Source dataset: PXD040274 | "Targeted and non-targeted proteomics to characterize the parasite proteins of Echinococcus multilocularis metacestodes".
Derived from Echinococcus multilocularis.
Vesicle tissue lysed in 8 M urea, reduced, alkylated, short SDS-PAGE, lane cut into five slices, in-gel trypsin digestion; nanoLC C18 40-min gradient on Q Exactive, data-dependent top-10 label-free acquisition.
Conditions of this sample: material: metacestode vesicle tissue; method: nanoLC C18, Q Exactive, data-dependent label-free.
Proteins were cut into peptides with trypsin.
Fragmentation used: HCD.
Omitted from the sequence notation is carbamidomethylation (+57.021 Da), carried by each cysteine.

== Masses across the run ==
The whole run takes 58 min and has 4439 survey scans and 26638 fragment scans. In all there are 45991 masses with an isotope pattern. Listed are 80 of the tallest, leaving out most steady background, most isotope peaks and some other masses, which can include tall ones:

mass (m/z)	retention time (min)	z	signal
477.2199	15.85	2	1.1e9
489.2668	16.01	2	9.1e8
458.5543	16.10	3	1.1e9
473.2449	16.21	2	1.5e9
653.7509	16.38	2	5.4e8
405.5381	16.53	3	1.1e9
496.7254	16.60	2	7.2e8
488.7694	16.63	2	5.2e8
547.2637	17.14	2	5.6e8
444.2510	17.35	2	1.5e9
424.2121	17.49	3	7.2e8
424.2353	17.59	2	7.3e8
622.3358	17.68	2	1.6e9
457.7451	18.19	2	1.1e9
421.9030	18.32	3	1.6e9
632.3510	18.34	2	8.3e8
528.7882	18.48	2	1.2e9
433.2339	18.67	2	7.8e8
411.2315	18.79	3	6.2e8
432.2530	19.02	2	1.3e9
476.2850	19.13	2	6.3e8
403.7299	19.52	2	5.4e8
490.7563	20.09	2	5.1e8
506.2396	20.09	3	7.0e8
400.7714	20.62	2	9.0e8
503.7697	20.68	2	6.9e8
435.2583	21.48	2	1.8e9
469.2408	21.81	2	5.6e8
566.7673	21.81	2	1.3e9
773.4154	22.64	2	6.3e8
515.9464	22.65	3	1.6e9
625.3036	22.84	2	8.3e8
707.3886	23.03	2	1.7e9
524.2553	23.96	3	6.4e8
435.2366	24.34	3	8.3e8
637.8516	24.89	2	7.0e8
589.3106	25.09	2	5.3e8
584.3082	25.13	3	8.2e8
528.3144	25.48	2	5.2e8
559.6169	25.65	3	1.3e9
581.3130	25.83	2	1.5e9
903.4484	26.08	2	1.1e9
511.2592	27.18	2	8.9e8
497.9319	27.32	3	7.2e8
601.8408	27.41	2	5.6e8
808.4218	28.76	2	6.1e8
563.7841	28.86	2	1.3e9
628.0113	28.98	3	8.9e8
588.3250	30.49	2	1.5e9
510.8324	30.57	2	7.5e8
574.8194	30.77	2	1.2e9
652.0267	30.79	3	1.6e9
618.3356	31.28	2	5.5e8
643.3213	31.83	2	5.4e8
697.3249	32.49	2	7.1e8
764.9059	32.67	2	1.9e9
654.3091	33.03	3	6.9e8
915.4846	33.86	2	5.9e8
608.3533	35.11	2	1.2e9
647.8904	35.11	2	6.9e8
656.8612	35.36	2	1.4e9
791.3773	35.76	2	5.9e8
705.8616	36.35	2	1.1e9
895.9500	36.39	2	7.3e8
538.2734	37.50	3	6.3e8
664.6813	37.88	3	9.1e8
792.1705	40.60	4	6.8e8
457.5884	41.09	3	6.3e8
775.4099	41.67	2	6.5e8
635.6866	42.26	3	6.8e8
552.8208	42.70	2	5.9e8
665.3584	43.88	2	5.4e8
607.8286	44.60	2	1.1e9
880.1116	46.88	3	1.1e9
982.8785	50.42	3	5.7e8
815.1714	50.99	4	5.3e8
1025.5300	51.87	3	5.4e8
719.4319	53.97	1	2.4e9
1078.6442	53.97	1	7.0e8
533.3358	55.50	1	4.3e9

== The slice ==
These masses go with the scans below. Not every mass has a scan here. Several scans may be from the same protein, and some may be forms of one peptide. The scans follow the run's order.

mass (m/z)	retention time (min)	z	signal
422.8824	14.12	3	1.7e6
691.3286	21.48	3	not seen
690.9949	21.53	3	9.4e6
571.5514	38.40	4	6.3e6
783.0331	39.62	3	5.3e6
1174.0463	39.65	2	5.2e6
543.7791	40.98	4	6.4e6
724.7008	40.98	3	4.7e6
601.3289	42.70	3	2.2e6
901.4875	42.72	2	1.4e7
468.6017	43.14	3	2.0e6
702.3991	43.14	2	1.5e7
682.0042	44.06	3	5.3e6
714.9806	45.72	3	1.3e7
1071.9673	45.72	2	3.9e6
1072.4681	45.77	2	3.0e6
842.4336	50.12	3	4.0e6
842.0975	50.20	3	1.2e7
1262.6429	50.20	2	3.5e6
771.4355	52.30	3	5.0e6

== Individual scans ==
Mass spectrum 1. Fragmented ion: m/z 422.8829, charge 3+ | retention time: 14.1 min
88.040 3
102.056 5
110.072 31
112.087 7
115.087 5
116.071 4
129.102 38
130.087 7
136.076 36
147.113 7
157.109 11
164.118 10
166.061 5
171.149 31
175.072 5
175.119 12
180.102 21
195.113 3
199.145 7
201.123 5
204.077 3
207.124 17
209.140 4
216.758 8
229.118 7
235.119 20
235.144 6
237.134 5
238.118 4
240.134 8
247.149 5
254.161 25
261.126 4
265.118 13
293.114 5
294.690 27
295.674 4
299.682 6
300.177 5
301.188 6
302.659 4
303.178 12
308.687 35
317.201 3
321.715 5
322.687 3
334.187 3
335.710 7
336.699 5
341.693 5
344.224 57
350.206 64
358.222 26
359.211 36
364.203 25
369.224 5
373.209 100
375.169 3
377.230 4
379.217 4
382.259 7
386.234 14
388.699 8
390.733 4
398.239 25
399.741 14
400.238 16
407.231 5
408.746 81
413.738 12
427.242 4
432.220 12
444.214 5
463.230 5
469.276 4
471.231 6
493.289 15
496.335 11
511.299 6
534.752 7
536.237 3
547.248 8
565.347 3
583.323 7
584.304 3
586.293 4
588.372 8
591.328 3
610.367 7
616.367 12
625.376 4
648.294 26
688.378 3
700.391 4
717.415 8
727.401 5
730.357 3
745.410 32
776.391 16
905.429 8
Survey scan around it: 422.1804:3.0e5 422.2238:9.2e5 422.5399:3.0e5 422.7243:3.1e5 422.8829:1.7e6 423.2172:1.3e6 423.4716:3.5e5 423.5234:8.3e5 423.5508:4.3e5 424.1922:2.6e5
Putative peptide: VVYEKTDEQR - 99%
Source protein: cAMP-dependent protein kinase type II regulatory subunit (EmuJ_000775600, A0A068Y6M8)
Assigned peaks:
136.076: immonium Y
171.149: a2
648.294: y5
776.391: y6
175.119: y1
303.178: y2
432.220: y3
157.109: y1-H2O
388.699: y6++
905.429: y7
547.248: y4
534.752: y8++
199.145: b2
112.087: immonium R-NH3
102.056: immonium E
444.214: y7-H2O++
88.040: immonium D
Probable co-eluting peptide: LM(ox)NAPPGK (2+), giving y1 147.113, b2 261.126, y3 301.188, b3 375.169, y4 398.239, y5 469.276, y6 583.323, y7 730.357

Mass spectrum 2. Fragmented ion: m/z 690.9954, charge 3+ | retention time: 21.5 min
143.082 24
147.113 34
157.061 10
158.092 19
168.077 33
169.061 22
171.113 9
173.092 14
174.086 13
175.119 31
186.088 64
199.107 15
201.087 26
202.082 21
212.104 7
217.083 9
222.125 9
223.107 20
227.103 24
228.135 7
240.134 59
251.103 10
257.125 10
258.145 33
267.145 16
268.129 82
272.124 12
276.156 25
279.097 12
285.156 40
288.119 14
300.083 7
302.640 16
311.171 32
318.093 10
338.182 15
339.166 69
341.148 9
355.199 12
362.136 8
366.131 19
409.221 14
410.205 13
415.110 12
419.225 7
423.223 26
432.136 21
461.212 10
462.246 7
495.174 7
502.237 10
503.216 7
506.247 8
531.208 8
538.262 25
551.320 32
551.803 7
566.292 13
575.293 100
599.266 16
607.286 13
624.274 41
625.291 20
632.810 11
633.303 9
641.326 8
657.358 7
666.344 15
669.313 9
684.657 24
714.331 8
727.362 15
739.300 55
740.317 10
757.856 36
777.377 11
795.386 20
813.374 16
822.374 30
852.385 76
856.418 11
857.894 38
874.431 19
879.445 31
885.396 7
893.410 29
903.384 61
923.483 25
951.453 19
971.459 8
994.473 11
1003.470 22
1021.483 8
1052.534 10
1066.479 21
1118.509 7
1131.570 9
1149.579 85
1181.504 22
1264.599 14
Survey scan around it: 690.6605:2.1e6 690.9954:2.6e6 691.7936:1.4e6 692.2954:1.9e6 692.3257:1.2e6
Putative peptide: QGVAAESYDPEKEDKFEK selected as M+1 - 99%
Source protein: cAMP-dependent protein kinase type II regulatory subunit (EmuJ_000775600, A0A068Y6M8)
Assigned peaks:
575.293: y9++
1149.579: y9
268.129: b3-NH3
339.166: b4-NH3
186.088: b2
903.384: b9-H2O
285.156: b3
857.894: y14++
757.856: y12++
147.113: y1
168.077: b2-H2O
258.145: y2-H2O
551.320: y4
822.374: y13++
893.410: y15++
201.087: int. AE
423.223: y3
538.262: b6-H2O
276.156: y2
923.483: y7
143.082: int. AA
227.103: int. PE
684.657: precursor-H2O+++
169.061: b2-NH3
795.386: y6
223.107: int. SY-CO
625.291: b7-H2O
366.131: int. SYD
158.092: a2
599.266: int. PEKED
813.374: y13-H2O++
267.145: b3-H2O
199.107: int. PE-CO
338.182: b4-H2O
666.344: y5
727.362: int. PEKEDK
1264.599: y10
409.221: b5-H2O
173.092: int. AE-CO
288.119: int. AES
410.205: b5-NH3
566.292: y9-H2O++
279.097: int. YD
355.199: int. PEK
272.124: int. AAE
777.377: y6-H2O
632.810: y10++
1052.534: y8
251.103: int. SY
217.083: int. ES
1131.570: y9-H2O
171.113: int. VA
971.459: y17++
714.331: y11++
462.246: y7++
495.174: int. ESYD
228.135: int. GVA

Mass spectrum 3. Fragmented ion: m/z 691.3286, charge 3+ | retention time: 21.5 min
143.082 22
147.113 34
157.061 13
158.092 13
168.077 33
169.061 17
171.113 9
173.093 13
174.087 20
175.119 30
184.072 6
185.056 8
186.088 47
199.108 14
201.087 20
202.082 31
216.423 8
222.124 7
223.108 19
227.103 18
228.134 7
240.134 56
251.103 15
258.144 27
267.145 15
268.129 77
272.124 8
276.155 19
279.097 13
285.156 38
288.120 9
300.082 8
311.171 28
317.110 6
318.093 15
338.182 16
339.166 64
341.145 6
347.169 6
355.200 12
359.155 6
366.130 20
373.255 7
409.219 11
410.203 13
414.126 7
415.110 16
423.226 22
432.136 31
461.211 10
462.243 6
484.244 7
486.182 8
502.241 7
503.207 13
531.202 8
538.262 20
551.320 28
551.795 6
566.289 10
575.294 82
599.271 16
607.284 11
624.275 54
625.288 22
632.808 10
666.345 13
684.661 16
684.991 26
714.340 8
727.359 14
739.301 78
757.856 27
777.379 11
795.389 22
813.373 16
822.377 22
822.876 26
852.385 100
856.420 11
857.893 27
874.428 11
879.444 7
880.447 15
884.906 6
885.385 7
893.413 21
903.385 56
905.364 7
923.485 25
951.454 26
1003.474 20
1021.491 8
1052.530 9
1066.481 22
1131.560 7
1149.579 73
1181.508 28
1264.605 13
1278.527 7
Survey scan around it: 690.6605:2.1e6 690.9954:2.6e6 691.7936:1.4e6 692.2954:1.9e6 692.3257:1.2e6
Putative peptide: QGVAAESYDPEKEDKFEK selected as M+2 - 99%
Source protein: cAMP-dependent protein kinase type II regulatory subunit (EmuJ_000775600, A0A068Y6M8)
Assigned peaks:
575.294: y9++
268.129: b3-NH3
1149.579: y9
339.166: b4-NH3
903.385: b9-H2O
186.088: b2
285.156: b3
147.113: y1
168.077: b2-H2O
551.320: y4
857.893: y14++
258.144: y2-H2O
757.856: y12++
684.991: precursor-NH3+++
822.876: y13++ 13C
923.485: y7
423.226: y3
822.377: y13++
795.389: y6
625.288: b7-H2O
143.082: int. AA
893.413: y15++
538.262: b6-H2O
201.087: int. AE
366.130: int. SYD
276.155: y2
223.108: int. SY-CO
227.103: int. PE
169.061: b2-NH3
813.373: y13-H2O++
599.271: int. PEKED
338.182: b4-H2O
684.661: precursor-H2O+++
267.145: b3-H2O
251.103: int. SY
199.108: int. PE-CO
727.359: int. PEKEDK
1264.605: y10
158.092: a2
410.203: b5-NH3
279.097: int. YD
173.093: int. AE-CO
666.345: y5
355.200: int. PEK
409.219: b5-H2O
777.379: y6-H2O
566.289: y9-H2O++
632.808: y10++
171.113: int. VA
1052.530: y8
288.120: int. AES
714.340: y11++
272.124: int. AAE
484.244: int. PEKE
1131.560: y9-H2O
228.134: int. GVA
884.906: y15-NH3++
359.155: int. AAES
462.243: y7++

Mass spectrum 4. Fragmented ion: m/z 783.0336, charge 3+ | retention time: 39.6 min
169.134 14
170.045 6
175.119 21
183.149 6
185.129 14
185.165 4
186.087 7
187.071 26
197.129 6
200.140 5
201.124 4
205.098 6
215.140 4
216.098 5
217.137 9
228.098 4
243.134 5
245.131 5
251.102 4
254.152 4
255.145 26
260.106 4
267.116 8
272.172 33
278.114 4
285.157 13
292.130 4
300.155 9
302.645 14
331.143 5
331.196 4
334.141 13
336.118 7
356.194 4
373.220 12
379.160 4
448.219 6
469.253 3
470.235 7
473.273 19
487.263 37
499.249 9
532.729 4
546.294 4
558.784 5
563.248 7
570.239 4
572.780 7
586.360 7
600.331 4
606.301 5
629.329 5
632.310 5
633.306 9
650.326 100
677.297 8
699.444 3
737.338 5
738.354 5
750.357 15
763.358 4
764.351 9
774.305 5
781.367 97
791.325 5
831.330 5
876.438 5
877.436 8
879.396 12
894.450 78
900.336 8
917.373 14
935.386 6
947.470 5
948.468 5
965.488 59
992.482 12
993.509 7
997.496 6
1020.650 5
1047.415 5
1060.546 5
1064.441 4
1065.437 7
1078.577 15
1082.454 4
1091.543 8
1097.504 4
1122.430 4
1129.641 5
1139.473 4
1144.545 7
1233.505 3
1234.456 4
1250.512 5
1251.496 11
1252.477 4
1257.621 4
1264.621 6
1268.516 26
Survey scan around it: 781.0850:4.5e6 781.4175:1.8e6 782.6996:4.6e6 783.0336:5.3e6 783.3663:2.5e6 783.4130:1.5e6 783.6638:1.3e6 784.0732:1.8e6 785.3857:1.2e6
Putative peptide: VGQYDNNGSFGELALMYNTPR selected as M+1 - 99%
Source protein: cAMP-dependent protein kinase type II regulatory subunit (EmuJ_000775600, A0A068Y6M8)
Assigned peaks:
650.326: y5
781.367: y6
894.450: y7
965.488: y8
487.263: y4
272.172: y2
1268.516: b12
187.071: int. GE
255.145: y2-NH3
175.119: y1
1078.577: y9
185.129: int. LA
917.373: b9-H2O
285.157: b3
334.141: int. FGE
373.220: y3
1251.496: b12-NH3
633.306: y5-NH3
300.155: int. GEL
217.137: int. LM-CO
877.436: y7-H2O 13C
563.248: b5
186.087: int. GQ
470.235: y4-NH3
1065.437: b10-NH3
205.098: int. FG
935.386: b9
448.219: b4
948.468: y8-NH3
831.330: b8-NH3
632.310: y5-H2O
243.134: int. EL
216.098: int. NT
947.470: y8-H2O
791.325: b7
1250.512: b12-H2O
774.305: b7-NH3
876.438: y7-H2O
245.131: int. LM
763.358: y6-H2O
278.114: int. YN
356.194: y3-NH3
1064.441: b10-H2O
215.140: int. EL-CO
1139.473: b11
1082.454: b10
379.160: int. YNT
292.130: int. QY
469.253: y4-H2O

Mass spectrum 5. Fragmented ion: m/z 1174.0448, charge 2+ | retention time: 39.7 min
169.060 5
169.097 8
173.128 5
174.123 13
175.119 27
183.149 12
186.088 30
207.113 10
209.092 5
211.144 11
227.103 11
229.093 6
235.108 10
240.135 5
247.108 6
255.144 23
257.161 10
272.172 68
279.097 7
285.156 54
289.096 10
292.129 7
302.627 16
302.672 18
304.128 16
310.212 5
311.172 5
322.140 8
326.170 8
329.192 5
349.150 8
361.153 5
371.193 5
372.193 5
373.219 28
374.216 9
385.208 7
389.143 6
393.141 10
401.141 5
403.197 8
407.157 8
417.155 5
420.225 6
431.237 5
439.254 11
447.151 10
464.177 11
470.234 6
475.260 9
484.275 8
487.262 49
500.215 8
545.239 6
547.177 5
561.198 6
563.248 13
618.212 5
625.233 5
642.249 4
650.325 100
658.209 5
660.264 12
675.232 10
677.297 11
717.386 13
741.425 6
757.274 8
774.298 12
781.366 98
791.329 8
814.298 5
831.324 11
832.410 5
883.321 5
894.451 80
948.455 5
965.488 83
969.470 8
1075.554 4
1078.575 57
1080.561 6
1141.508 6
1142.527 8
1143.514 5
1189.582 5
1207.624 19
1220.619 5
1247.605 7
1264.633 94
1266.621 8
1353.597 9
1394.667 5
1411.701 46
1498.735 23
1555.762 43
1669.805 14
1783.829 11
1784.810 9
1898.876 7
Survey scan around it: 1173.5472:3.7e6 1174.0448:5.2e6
Putative peptide: VGQYDNNGSFGELALMYNTPR selected as M+1 - 99%
Source protein: cAMP-dependent protein kinase type II regulatory subunit (EmuJ_000775600, A0A068Y6M8)
Assigned peaks:
650.325: y5
781.366: y6
1264.633: y11
965.488: y8
894.451: y7
272.172: y2
1078.575: y9
285.156: b3
487.262: y4
1411.701: y12
1555.762: y14
186.088: int. GQ
373.219: y3
175.119: y1
255.144: y2-NH3
1498.735: y13
1207.624: y10
1669.805: y15
563.248: b5
660.264: b6-NH3
774.298: b7-NH3
677.297: b6
464.177: int. GQYD
831.324: b8-NH3
1783.829: y16
257.161: a3
393.141: int. YDN
207.113: int. SF-CO
235.108: int. SF
407.157: int. QYD
791.329: b7
349.150: int. GQY
279.097: int. YD
292.129: int. QY
1898.876: y17
1247.605: y11-NH3
545.239: b5-H2O
229.093: int. NN
470.234: y4-NH3
401.141: int. DNNG
1394.667: y12-NH3
948.455: y8-NH3
371.193: int. GELA

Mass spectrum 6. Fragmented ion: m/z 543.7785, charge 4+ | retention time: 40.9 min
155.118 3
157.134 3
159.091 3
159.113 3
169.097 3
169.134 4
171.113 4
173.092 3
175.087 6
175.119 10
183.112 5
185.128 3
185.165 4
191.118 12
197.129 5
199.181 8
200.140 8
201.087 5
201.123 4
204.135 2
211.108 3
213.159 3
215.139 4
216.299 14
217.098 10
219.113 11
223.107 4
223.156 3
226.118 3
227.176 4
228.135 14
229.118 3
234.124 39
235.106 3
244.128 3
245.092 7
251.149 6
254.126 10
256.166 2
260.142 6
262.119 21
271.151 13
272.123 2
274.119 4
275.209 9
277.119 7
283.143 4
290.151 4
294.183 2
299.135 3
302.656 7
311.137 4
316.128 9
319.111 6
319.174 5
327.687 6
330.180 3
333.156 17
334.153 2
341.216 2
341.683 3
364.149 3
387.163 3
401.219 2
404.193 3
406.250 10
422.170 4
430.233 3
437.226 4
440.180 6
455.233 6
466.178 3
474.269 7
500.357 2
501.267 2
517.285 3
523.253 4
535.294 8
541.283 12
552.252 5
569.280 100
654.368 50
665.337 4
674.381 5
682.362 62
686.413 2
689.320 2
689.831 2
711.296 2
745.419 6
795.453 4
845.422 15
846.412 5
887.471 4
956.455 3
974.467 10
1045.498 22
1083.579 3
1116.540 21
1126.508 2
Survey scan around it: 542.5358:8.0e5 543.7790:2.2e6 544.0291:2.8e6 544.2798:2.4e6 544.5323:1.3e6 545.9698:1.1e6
Putative peptide: NRPSNIINFAAEYFEMKK - 98%
Source protein: cAMP-dependent protein kinase type II regulatory subunit (EmuJ_000775600, A0A068Y6M8)
Assigned peaks:
569.280: b5
682.362: b6
654.368: a6
234.124: int. NF-CO
1045.498: y8
262.119: int. NF
1116.540: y9
333.156: int. NFA
845.422: y6
228.135: int. NI
271.151: b2
541.283: a5
219.113: b4-H2O++
254.126: b2-NH3
974.467: y7
406.250: y3
275.209: y2
199.181: int. II-CO
535.294: y4
200.140: int. NI-CO
277.119: int. FE
260.142: int. MK
440.180: int. EYF
455.233: b4
201.087: int. AE
552.252: b5-NH3
227.176: int. II
283.143: int. YF-CO
422.170: int. EYF-H2O
437.226: b4-H2O
290.151: int. FAA
665.337: b6-NH3
311.137: int. YF
795.453: b7
523.253: y8++
299.135: int. PSN
404.193: int. NFAA
341.683: b6++
364.149: int. AEY
173.092: int. AE-CO
956.455: y7-H2O
517.285: y4-H2O
689.320: y11++
272.123: int. AAE
341.216: int. NII

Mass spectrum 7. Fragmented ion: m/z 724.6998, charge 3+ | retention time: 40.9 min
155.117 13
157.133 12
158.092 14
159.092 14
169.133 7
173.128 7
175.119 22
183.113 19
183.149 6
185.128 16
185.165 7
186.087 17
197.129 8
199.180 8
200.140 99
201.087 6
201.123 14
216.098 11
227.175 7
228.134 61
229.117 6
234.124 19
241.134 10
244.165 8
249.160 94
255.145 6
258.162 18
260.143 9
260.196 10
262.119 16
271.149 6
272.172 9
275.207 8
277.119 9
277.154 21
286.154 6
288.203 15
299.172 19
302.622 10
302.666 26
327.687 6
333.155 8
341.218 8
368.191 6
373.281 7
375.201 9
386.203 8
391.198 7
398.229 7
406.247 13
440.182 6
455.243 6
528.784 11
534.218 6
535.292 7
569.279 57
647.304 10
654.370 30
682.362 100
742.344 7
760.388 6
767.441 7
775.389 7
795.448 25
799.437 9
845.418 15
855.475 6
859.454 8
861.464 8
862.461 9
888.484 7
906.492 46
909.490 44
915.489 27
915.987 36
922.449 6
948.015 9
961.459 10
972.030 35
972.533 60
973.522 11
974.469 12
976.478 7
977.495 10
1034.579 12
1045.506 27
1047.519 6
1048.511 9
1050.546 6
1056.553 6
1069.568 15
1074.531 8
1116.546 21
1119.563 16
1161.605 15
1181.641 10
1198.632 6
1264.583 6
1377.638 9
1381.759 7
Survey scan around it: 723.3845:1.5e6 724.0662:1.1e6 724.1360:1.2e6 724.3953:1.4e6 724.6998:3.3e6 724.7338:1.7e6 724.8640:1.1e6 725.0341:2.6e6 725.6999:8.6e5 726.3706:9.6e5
Same neutral mass as scan 6, in a different charge state and at about the same time. The peaks in common include that scan's b7, y2, y3, y4, y6, y7, y8 and y9.
Putative peptide: NRPSNIINFAAEYFEMKK - 99%
Source protein: cAMP-dependent protein kinase type II regulatory subunit (EmuJ_000775600, A0A068Y6M8)
Assigned peaks:
682.362: b6
569.279: b5
909.490: b8
654.370: a6
1045.506: y8
795.448: b7
1116.546: y9
845.418: y6
406.247: y3
974.469: y7
528.784: b9++
375.201: int. INF
1377.638: y11
333.155: int. NFA
341.218: int. NII
275.207: y2
398.229: b7++
535.292: y4
1198.632: b11
271.149: b2
1056.553: b9
455.243: b4
440.182: int. EYF

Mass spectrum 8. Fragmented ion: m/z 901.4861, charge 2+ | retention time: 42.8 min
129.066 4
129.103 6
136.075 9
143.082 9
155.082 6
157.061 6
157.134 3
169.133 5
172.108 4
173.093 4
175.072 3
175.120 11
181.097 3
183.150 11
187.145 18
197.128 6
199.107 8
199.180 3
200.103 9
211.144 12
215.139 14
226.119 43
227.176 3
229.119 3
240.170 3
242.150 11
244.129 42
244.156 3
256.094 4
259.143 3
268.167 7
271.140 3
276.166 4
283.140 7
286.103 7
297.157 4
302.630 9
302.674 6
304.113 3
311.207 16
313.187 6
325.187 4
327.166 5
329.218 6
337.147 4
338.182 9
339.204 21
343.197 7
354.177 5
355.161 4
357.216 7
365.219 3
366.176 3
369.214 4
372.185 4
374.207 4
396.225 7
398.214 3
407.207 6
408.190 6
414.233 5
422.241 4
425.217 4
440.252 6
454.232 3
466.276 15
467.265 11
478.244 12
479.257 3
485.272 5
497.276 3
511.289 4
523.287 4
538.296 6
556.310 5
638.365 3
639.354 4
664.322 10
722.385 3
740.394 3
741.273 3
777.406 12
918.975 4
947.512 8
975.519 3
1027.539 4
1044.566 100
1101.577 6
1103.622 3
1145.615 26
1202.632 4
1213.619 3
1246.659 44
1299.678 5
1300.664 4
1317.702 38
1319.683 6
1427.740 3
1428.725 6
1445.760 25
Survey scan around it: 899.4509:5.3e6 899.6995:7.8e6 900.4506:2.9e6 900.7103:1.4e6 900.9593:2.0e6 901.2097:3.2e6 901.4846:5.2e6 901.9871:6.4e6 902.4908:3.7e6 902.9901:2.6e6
Putative peptide: AATIQATTPGILWAMTR - 99%
Source protein: cAMP-dependent protein kinase type II regulatory subunit (EmuJ_000775600, A0A068Y6M8)
Assigned peaks:
1044.566: y9
1246.659: y11
226.119: b3-H2O
244.129: b3
1317.702: y12
1145.615: y10
1445.760: y13
339.204: b4-H2O
187.145: int. TI-CO
215.139: int. TI
478.244: y4
777.406: y6
175.120: y1
467.265: b5-H2O
242.150: int. IQ
664.322: y5
143.082: b2
200.103: int. QA
947.512: y8
199.107: int. TP
268.167: int. PGI
357.216: b4
343.197: int. TIQ
1428.725: y13-NH3
538.296: b6-H2O
313.187: int. IQA
407.207: y3
155.082: int. PG
197.128: int. TI-H2O
329.218: a4
414.233: int. ATIQ
556.310: b6
1299.678: y12-H2O
485.272: b5
1027.539: y9-NH3
276.166: y2
1300.664: y12-NH3
325.187: int. TIQ-H2O
639.354: b7-H2O
173.093: int. AT
369.214: int. TPGI
172.108: int. QA-CO
1427.740: y13-H2O
740.394: b8-H2O
199.180: int. IL-CO
638.365: int. PGILWA
259.143: y2-NH3
227.176: int. IL
181.097: int. TP-H2O

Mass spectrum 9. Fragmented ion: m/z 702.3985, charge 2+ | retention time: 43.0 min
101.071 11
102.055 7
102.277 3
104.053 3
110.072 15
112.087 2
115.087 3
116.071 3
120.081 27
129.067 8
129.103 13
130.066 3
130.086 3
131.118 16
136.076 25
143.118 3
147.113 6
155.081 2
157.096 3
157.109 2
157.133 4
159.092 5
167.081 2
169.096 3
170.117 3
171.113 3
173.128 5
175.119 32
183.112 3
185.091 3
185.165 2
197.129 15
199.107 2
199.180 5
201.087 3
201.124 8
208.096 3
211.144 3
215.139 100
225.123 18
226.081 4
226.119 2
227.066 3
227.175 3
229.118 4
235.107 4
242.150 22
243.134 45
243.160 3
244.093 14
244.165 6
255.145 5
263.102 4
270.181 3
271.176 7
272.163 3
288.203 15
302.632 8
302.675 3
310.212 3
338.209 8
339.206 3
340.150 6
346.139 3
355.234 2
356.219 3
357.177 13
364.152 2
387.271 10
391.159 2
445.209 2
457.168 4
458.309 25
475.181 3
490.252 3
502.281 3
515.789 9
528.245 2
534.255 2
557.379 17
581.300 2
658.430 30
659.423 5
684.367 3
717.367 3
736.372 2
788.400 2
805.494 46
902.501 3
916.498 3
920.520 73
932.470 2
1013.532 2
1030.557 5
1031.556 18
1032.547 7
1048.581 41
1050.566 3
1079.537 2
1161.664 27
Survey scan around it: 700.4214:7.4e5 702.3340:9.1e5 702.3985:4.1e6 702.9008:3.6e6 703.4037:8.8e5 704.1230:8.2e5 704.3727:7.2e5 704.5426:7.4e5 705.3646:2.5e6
Putative peptide: EILQDFTVAVLR - 99%
Source protein: cAMP-dependent protein kinase type II regulatory subunit (EmuJ_000775600, A0A068Y6M8)
Assigned peaks:
215.139: a2
920.520: y8
805.494: y7
243.134: b2
1048.581: y9
175.119: y1
658.430: y6
120.081: immonium F
1161.664: y10
458.309: y4
242.150: int. LQ
1031.556: y9-NH3
225.123: b2-H2O
557.379: y5
288.203: y2
244.093: int. QD
357.177: int. LQD
101.071: immonium Q
387.271: y3
515.789: y9-H2O++
201.124: int. TV
338.209: b3-H2O
102.055: a1
271.176: y2-NH3
173.128: int. TV-CO
199.180: int. IL-CO
263.102: int. DF
235.107: int. DF-CO
183.112: int. TV-H2O
143.118: int. VA-CO
356.219: b3
227.175: int. IL
270.181: int. VAV
171.113: int. VA
346.139: int. DFT-H2O
272.163: int. TVA
112.087: immonium R-NH3
364.152: int. DFT
157.109: y1-H2O
391.159: int. QDF
355.234: int. ILQ

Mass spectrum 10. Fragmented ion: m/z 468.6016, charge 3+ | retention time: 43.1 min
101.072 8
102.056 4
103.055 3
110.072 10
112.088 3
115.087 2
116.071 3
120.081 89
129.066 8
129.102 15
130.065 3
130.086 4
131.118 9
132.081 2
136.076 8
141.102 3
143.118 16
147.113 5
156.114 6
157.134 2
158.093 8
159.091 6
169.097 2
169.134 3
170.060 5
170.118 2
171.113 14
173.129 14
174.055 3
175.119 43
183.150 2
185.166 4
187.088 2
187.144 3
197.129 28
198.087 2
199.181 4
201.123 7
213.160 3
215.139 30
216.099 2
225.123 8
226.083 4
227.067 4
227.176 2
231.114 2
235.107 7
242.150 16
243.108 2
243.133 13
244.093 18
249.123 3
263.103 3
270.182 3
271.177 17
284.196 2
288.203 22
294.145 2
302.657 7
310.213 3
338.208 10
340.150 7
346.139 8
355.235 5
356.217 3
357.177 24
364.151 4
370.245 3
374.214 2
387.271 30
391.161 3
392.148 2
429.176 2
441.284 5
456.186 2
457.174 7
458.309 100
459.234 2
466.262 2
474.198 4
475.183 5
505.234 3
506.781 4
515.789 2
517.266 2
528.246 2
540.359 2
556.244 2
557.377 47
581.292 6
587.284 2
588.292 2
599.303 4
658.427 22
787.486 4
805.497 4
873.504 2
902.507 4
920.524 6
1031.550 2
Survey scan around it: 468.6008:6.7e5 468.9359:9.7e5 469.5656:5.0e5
The same neutral mass as scan 9, at another charge and at about the same time. The peaks in common include that scan's y1, y2, y3, y4, y5, y6, y7 and y8.
Putative peptide: EILQDFTVAVLR - 99%
Source protein: cAMP-dependent protein kinase type II regulatory subunit (EmuJ_000775600, A0A068Y6M8)
Assigned peaks:
458.309: y4
120.081: immonium F
557.377: y5
175.119: y1
387.271: y3
215.139: a2
357.177: int. LQD
288.203: y2
658.427: y6
244.093: int. QD
271.177: y2-NH3
143.118: int. VA-CO
242.150: int. LQ
171.113: int. VA
173.129: int. TV-CO
243.133: b2
338.208: b3-H2O
225.123: b2-H2O
101.072: immonium Q
346.139: int. DFT-H2O
158.093: y1-NH3
201.123: int. TV
235.107: int. DF-CO
920.524: y8
581.292: b5-H2O
355.235: int. ILQ
441.284: y4-NH3
902.507: y8-H2O
102.056: a1
199.181: int. IL-CO
599.303: b5
185.166: int. VL-CO
805.497: y7
364.151: int. DFT
787.486: y7-H2O
370.245: y3-NH3
112.088: immonium R-NH3
270.182: int. VAV
213.160: int. VL
263.103: int. DF
356.217: b3
391.161: int. QDF
249.123: int. FT
227.176: int. IL
466.262: b4-H2O
231.114: int. FT-H2O
284.196: int. AVL
515.789: y9-H2O++
1031.550: y9-NH3
216.099: int. QD-CO

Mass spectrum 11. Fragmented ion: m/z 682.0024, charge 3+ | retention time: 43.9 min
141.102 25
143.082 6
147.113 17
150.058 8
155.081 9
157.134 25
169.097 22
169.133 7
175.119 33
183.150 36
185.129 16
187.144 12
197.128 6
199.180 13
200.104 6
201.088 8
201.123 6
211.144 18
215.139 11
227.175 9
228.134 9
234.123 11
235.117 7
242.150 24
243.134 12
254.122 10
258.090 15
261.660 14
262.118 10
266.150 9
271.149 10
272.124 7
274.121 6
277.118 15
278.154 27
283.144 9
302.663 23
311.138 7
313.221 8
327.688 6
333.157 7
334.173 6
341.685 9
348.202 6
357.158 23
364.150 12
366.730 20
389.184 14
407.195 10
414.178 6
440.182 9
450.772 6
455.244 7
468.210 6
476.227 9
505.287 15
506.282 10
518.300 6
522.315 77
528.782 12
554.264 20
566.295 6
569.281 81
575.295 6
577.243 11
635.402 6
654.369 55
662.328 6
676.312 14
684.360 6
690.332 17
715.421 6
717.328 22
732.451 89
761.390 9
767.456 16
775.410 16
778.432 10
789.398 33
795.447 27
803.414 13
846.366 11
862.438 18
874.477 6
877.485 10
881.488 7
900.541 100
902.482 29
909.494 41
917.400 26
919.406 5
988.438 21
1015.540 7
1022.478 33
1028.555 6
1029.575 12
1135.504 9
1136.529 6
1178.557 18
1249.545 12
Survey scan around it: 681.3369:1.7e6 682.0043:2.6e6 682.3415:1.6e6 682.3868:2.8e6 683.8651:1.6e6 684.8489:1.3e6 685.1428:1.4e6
Against scan 7, the neutral mass is about 128.09 Da lighter. Shared peaks include scan 7's b2, b4, b5, b7, b8 and b9++. Shifted by that mass: scan 7's y2 to 147.113 (y1 here), y3 to 278.154 (y2 here), y4 to 407.195 (y3 here), y6 to 717.328 (y5 here), y7 to 846.366 (y6 here).
Putative peptide: NRPSNIINFAAEYFEMK - 99%
Source protein: cAMP-dependent protein kinase type II regulatory subunit (EmuJ_000775600, A0A068Y6M8)
Assigned peaks:
569.281: b5
909.494: b8
795.447: b7
278.154: y2
917.400: y7
717.328: y5
988.438: y8
554.264: y4
147.113: y1
767.456: a7
389.184: y3-H2O
1249.545: y10
528.782: b9++
364.150: int. AEY
846.366: y6
254.122: b2-NH3
271.149: b2
407.195: y3
778.432: b7-NH3
341.685: b6++
1135.504: y9
440.182: int. EYF
455.244: b4
333.157: int. NFA
272.124: int. AAE
Probable co-eluting peptide: VPCVGYLLLEPAPLPHLR (3+), giving y1 175.119, b2 197.128, b3 357.158, y4 522.315, y5 635.402, b6 676.312, y6 732.451, b7 789.398, y8 900.541, b8 902.482

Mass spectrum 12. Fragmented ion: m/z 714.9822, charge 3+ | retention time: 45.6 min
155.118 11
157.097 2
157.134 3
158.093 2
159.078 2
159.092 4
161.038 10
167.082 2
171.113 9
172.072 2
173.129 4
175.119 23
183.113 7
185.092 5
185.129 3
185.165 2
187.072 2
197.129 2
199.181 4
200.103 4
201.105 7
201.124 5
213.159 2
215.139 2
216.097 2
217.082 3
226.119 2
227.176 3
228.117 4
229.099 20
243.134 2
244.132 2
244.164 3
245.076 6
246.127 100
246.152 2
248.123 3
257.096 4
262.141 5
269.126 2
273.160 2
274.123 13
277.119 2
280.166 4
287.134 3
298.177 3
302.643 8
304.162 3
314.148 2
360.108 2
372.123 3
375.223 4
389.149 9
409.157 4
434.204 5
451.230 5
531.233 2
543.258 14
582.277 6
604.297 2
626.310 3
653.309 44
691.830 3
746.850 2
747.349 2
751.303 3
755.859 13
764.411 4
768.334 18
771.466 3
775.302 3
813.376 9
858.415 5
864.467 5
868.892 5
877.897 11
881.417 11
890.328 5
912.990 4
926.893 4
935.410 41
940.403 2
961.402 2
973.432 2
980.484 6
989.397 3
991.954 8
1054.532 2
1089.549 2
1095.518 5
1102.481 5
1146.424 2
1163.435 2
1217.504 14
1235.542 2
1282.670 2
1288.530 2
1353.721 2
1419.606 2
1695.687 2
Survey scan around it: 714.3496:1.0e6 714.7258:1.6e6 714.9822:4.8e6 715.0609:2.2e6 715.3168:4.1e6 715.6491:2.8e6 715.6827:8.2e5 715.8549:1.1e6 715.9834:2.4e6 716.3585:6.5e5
Putative peptide: CLDEDQMRDVIDAMFER - 99%
Source protein: cAMP-dependent protein kinase type II regulatory subunit (EmuJ_000775600, A0A068Y6M8)
Assigned peaks:
246.127: a2
653.309: y5
935.410: y15++
175.119: y1
768.334: y6
755.859: y12++
274.123: b2
877.897: y14++
881.417: y7
813.376: y13++
389.149: b3
991.954: y16++
980.484: y8
582.277: y4
245.076: int. DE
434.204: y3-NH3
1095.518: y9
868.892: y14-H2O++
451.230: y3
926.893: y15-NH3++
287.134: y2-NH3
691.830: y11++
626.310: y10++
217.082: int. DE-CO
751.303: y6-NH3
304.162: y2
1163.435: b9
277.119: int. FE
185.165: int. VI-CO
747.349: y12-NH3++
746.850: y12-H2O++
187.072: int. DA
158.093: y1-NH3
1146.424: b9-NH3
531.233: int. DQMR
159.078: int. DA-CO
226.119: y3++
213.159: int. VI

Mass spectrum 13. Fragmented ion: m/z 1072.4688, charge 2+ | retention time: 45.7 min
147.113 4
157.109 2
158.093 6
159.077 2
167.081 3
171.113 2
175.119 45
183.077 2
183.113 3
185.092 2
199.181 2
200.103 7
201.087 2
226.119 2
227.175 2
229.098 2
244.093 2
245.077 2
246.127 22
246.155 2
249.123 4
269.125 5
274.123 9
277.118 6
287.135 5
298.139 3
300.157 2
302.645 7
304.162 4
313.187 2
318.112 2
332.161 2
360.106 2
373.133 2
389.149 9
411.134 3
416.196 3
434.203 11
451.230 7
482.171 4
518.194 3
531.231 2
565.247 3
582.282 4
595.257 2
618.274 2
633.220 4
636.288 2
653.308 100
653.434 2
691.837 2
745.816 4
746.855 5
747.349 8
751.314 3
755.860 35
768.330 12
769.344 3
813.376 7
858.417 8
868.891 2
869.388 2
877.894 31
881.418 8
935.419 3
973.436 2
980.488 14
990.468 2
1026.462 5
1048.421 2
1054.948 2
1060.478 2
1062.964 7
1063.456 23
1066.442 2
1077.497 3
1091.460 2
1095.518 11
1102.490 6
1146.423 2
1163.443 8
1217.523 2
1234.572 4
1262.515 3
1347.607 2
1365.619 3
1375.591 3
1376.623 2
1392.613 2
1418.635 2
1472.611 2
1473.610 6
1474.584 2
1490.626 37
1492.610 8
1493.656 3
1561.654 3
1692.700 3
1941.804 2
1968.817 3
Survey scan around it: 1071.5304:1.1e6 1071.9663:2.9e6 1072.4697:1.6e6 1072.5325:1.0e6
Putative peptide: CLDEDQMRDVIDAMFER selected as M+1 - 99%
Source protein: cAMP-dependent protein kinase type II regulatory subunit (EmuJ_000775600, A0A068Y6M8)
Assigned peaks:
653.308: y5
175.119: y1
1490.626: b12
755.860: y12++
877.894: y14++
1063.456: precursor-NH3++
246.127: a2
980.488: y8
768.330: y6
1095.518: y9
434.203: y3-NH3
274.123: b2
389.149: b3
747.349: y12-NH3++
1163.443: b9
881.418: y7
813.376: y13++
1062.964: precursor-H2O++
451.230: y3
1473.610: b12-NH3
277.118: int. FE
158.093: y1-NH3
287.135: y2-NH3
746.855: y12-H2O++
304.162: y2
745.816: b12++
249.123: int. FE-CO
633.220: b5
1561.654: b13
751.314: y6-NH3
1375.591: b11
1968.817: b16
1365.619: y11-NH3
1262.515: b10
565.247: y4-NH3
518.194: b4
935.419: y15++
1077.497: y9-H2O
1692.700: b14
869.388: y14-NH3++
1347.607: a11
691.837: y11++
636.288: y5-NH3
245.077: int. DE
318.112: int. DAM
868.891: y14-H2O++
1146.423: b9-NH3
373.133: int. EDQ
1048.421: b8
300.157: int. IDA
244.093: int. DQ
157.109: y1-H2O
1472.611: b12-H2O
531.231: int. DQMR
360.106: int. DED

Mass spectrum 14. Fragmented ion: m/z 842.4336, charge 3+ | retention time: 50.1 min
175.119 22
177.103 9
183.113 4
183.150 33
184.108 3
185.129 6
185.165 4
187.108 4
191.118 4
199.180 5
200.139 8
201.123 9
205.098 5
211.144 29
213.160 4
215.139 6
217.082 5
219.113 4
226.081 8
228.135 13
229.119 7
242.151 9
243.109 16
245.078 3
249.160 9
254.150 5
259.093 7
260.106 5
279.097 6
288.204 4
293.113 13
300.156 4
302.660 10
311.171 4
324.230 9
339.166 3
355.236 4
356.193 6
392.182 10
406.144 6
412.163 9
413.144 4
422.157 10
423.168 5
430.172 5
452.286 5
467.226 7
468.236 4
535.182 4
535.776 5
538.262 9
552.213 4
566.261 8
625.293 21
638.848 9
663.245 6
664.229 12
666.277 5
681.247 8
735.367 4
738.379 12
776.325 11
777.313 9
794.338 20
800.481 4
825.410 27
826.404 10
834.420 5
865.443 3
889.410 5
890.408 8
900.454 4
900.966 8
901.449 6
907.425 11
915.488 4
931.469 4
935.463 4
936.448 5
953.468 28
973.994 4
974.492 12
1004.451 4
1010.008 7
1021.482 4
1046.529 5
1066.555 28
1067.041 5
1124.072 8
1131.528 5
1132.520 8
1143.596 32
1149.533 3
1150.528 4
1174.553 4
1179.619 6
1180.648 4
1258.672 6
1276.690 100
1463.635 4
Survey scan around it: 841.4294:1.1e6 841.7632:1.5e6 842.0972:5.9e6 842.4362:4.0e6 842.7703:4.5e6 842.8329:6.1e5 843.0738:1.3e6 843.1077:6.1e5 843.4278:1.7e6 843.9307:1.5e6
Putative peptide: QMYEELLNQVPILQSLSAYER selected as M+1 - 99%
Source protein: cAMP-dependent protein kinase type II regulatory subunit (EmuJ_000775600, A0A068Y6M8)
Assigned peaks:
1276.690: y11
183.150: int. PI-CO
211.144: int. PI
1066.555: y9
953.468: y8
825.410: y7
175.119: y1
625.293: y5
794.338: b6
243.109: int. NQ
228.135: int. LN
293.113: int. YE
738.379: y6
664.229: b5-NH3
776.325: b6-H2O
907.425: b7
422.157: int. YEE
324.230: int. PIL
777.313: b6-NH3
638.848: y11++
538.262: y4
242.151: int. LQ
201.123: int. SL
890.408: b7-H2O 13C
200.139: int. LN-CO
259.093: int. EE
467.226: y3
356.193: int. LNQ
406.144: b3-NH3
1258.672: y11-H2O
663.245: b5-H2O
423.168: b3
889.410: b7-H2O
260.106: b2
452.286: int. PILQ
936.448: y8-NH3
935.463: y8-H2O
535.182: b4-NH3
468.236: y8-H2O++
1150.528: b9 13C
552.213: b4
183.113: int. SL-H2O
355.236: int. ILQ
1149.533: b9

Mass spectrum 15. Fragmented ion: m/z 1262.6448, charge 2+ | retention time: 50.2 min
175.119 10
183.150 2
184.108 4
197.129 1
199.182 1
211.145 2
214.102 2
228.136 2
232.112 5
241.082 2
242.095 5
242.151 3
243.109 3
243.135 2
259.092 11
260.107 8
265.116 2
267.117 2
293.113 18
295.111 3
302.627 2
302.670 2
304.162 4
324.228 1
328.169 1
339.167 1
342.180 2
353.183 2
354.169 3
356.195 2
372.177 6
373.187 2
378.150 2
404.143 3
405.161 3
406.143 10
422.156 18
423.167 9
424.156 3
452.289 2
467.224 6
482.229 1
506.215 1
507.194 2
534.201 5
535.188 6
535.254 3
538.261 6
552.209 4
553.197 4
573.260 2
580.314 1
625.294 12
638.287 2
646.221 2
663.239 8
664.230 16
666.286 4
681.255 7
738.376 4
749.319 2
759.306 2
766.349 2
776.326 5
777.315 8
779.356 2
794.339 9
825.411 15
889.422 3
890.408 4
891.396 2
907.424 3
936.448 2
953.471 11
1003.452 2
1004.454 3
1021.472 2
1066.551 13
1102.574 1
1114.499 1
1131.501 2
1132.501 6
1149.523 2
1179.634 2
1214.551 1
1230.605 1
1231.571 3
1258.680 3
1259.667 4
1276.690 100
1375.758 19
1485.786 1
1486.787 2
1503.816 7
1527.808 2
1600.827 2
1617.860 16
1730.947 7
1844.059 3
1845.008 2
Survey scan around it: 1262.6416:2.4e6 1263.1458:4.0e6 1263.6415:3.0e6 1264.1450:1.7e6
Putative peptide: QMYEELLNQVPILQSLSAYER - 99%
Source protein: cAMP-dependent protein kinase type II regulatory subunit (EmuJ_000775600, A0A068Y6M8)
Assigned peaks:
1276.690: y11
1375.758: y12
293.113: int. YE
422.156: int. YEE
1617.860: y14
664.230: b5-NH3
825.411: y7
1066.551: y9
625.294: y5
259.092: int. EE
953.471: y8
175.119: y1
406.143: b3-NH3
423.167: b3
794.339: b6
777.315: b6-NH3
260.107: b2
663.239: b5-H2O
1730.947: y15
681.255: b5
1503.816: y13
535.188: b4-NH3
467.224: y3
1132.501: b9-NH3
538.261: y4
372.177: int. EEL
534.201: b4-H2O
776.326: b6-H2O
242.095: b2-H2O
232.112: a2
304.162: y2
552.209: b4
553.197: int. MYEE
738.376: y6
1259.667: y11-NH3
243.109: int. NQ
405.161: b3-H2O
907.424: b7
424.156: int. MYE
404.143: int. YEE-H2O
1231.571: b10-NH3
242.151: int. LQ
295.111: int. MY
354.169: int. EEL-H2O
1258.680: y11-H2O
265.116: int. YE-CO
1179.634: y10
766.349: a6
1021.472: b8
936.448: y8-NH3
183.150: int. PI-CO
228.136: int. LN
342.180: int. NQV
267.117: int. MY-CO
243.135: int. EL
1149.523: b9
1486.787: y13-NH3
1600.827: y14-NH3
241.082: int. EE-H2O
211.145: int. PI
356.195: int. LNQ
1003.452: b8-H2O
452.289: int. PILQ
324.228: int. PIL
197.129: int. VP

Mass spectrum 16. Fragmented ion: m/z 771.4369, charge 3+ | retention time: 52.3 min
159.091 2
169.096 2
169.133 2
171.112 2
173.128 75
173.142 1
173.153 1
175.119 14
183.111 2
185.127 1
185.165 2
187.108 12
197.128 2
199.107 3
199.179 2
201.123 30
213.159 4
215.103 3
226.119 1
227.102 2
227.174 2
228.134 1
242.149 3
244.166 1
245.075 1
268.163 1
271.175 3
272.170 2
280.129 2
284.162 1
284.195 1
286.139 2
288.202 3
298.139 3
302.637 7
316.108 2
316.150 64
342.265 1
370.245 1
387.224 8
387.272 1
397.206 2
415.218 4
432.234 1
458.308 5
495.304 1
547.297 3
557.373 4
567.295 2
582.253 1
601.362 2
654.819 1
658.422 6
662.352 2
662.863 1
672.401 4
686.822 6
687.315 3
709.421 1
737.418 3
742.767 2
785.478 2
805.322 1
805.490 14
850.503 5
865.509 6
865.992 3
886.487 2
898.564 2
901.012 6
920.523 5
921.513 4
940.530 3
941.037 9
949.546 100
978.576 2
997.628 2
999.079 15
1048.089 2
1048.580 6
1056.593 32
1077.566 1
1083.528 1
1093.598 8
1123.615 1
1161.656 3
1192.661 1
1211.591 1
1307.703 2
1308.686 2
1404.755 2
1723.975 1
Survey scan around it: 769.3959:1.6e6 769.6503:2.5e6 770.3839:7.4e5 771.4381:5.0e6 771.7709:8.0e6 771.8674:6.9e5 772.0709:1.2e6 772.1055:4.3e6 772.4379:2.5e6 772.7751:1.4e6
Compared with scan 10, the neutral mass is about 908.51 Da heavier. The peaks in common include scan 10's y1, y2, y3, y4, y5, y6, y7 and y8.
Putative peptide: TVDVPAGLREILQDFTVAVLR - 99%
Source protein: cAMP-dependent protein kinase type II regulatory subunit (EmuJ_000775600, A0A068Y6M8)
Assigned peaks:
949.546: y17++
173.128: a2
316.150: b3
1056.593: y19++
201.123: b2
999.079: y18++
805.490: y7
175.119: y1
187.108: int. VD-CO
941.037: y17-NH3++
387.224: a4
1048.580: y9
865.509: y15++
901.012: y16++
658.422: y6
920.523: y8
458.308: y4
213.159: int. VL
557.373: y5
415.218: b4
271.175: y2-NH3
940.530: y17-H2O++
215.103: int. VD
288.202: y2
1161.656: y10
242.149: int. LQ
298.139: b3-H2O
169.096: int. PA
397.206: b4-H2O
1048.089: y19-NH3++
197.128: int. VP
171.112: int. GL
183.111: b2-H2O
227.174: int. IL
199.179: int. IL-CO
169.133: int. VP-CO
185.165: int. VL-CO
226.119: int. PAG
387.272: y3
268.163: int. VPA
495.304: int. PAGLR
284.195: int. AVL
370.245: y3-NH3

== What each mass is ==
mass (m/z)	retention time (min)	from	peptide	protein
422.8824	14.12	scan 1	VVYEKTDEQR	cAMP-dependent protein kinase type II regulatory subunit (A0A068Y6M8)
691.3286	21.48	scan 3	QGVAAESYDPEKEDKFEK selected as M+2	cAMP-dependent protein kinase type II regulatory subunit (A0A068Y6M8)
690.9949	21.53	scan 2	QGVAAESYDPEKEDKFEK selected as M+1	cAMP-dependent protein kinase type II regulatory subunit (A0A068Y6M8)
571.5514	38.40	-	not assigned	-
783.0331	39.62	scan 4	VGQYDNNGSFGELALMYNTPR selected as M+1	cAMP-dependent protein kinase type II regulatory subunit (A0A068Y6M8)
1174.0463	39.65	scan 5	VGQYDNNGSFGELALMYNTPR selected as M+1	cAMP-dependent protein kinase type II regulatory subunit (A0A068Y6M8)
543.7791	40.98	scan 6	NRPSNIINFAAEYFEMKK	cAMP-dependent protein kinase type II regulatory subunit (A0A068Y6M8)
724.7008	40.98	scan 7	NRPSNIINFAAEYFEMKK	cAMP-dependent protein kinase type II regulatory subunit (A0A068Y6M8)
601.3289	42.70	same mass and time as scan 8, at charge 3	AATIQATTPGILWAMTR	cAMP-dependent protein kinase type II regulatory subunit (A0A068Y6M8)
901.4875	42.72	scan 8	AATIQATTPGILWAMTR	cAMP-dependent protein kinase type II regulatory subunit (A0A068Y6M8)
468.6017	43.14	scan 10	EILQDFTVAVLR	cAMP-dependent protein kinase type II regulatory subunit (A0A068Y6M8)
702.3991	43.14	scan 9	EILQDFTVAVLR	cAMP-dependent protein kinase type II regulatory subunit (A0A068Y6M8)
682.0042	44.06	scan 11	NRPSNIINFAAEYFEMK	cAMP-dependent protein kinase type II regulatory subunit (A0A068Y6M8)
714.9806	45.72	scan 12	CLDEDQMRDVIDAMFER	cAMP-dependent protein kinase type II regulatory subunit (A0A068Y6M8)
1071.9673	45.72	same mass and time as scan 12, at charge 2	CLDEDQMRDVIDAMFER	cAMP-dependent protein kinase type II regulatory subunit (A0A068Y6M8)
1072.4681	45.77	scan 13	CLDEDQMRDVIDAMFER selected as M+1	cAMP-dependent protein kinase type II regulatory subunit (A0A068Y6M8)
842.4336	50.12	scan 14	QMYEELLNQVPILQSLSAYER selected as M+1	cAMP-dependent protein kinase type II regulatory subunit (A0A068Y6M8)
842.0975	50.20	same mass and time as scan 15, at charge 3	QMYEELLNQVPILQSLSAYER	cAMP-dependent protein kinase type II regulatory subunit (A0A068Y6M8)
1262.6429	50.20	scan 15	QMYEELLNQVPILQSLSAYER	cAMP-dependent protein kinase type II regulatory subunit (A0A068Y6M8)
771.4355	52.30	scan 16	TVDVPAGLREILQDFTVAVLR	cAMP-dependent protein kinase type II regulatory subunit (A0A068Y6M8)

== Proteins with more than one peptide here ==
- Scans 1, 2, 3, 4, 5, 6, 7, 8, 9, 10, 11, 12, 13, 14, 15 and 16: 10 peptides of cAMP-dependent protein kinase type II regulatory subunit (EmuJ_000775600, A0A068Y6M8). These scans cover residues 5-43, 69-96, 111-127, 166-203 and 219-239 of its 367 residues.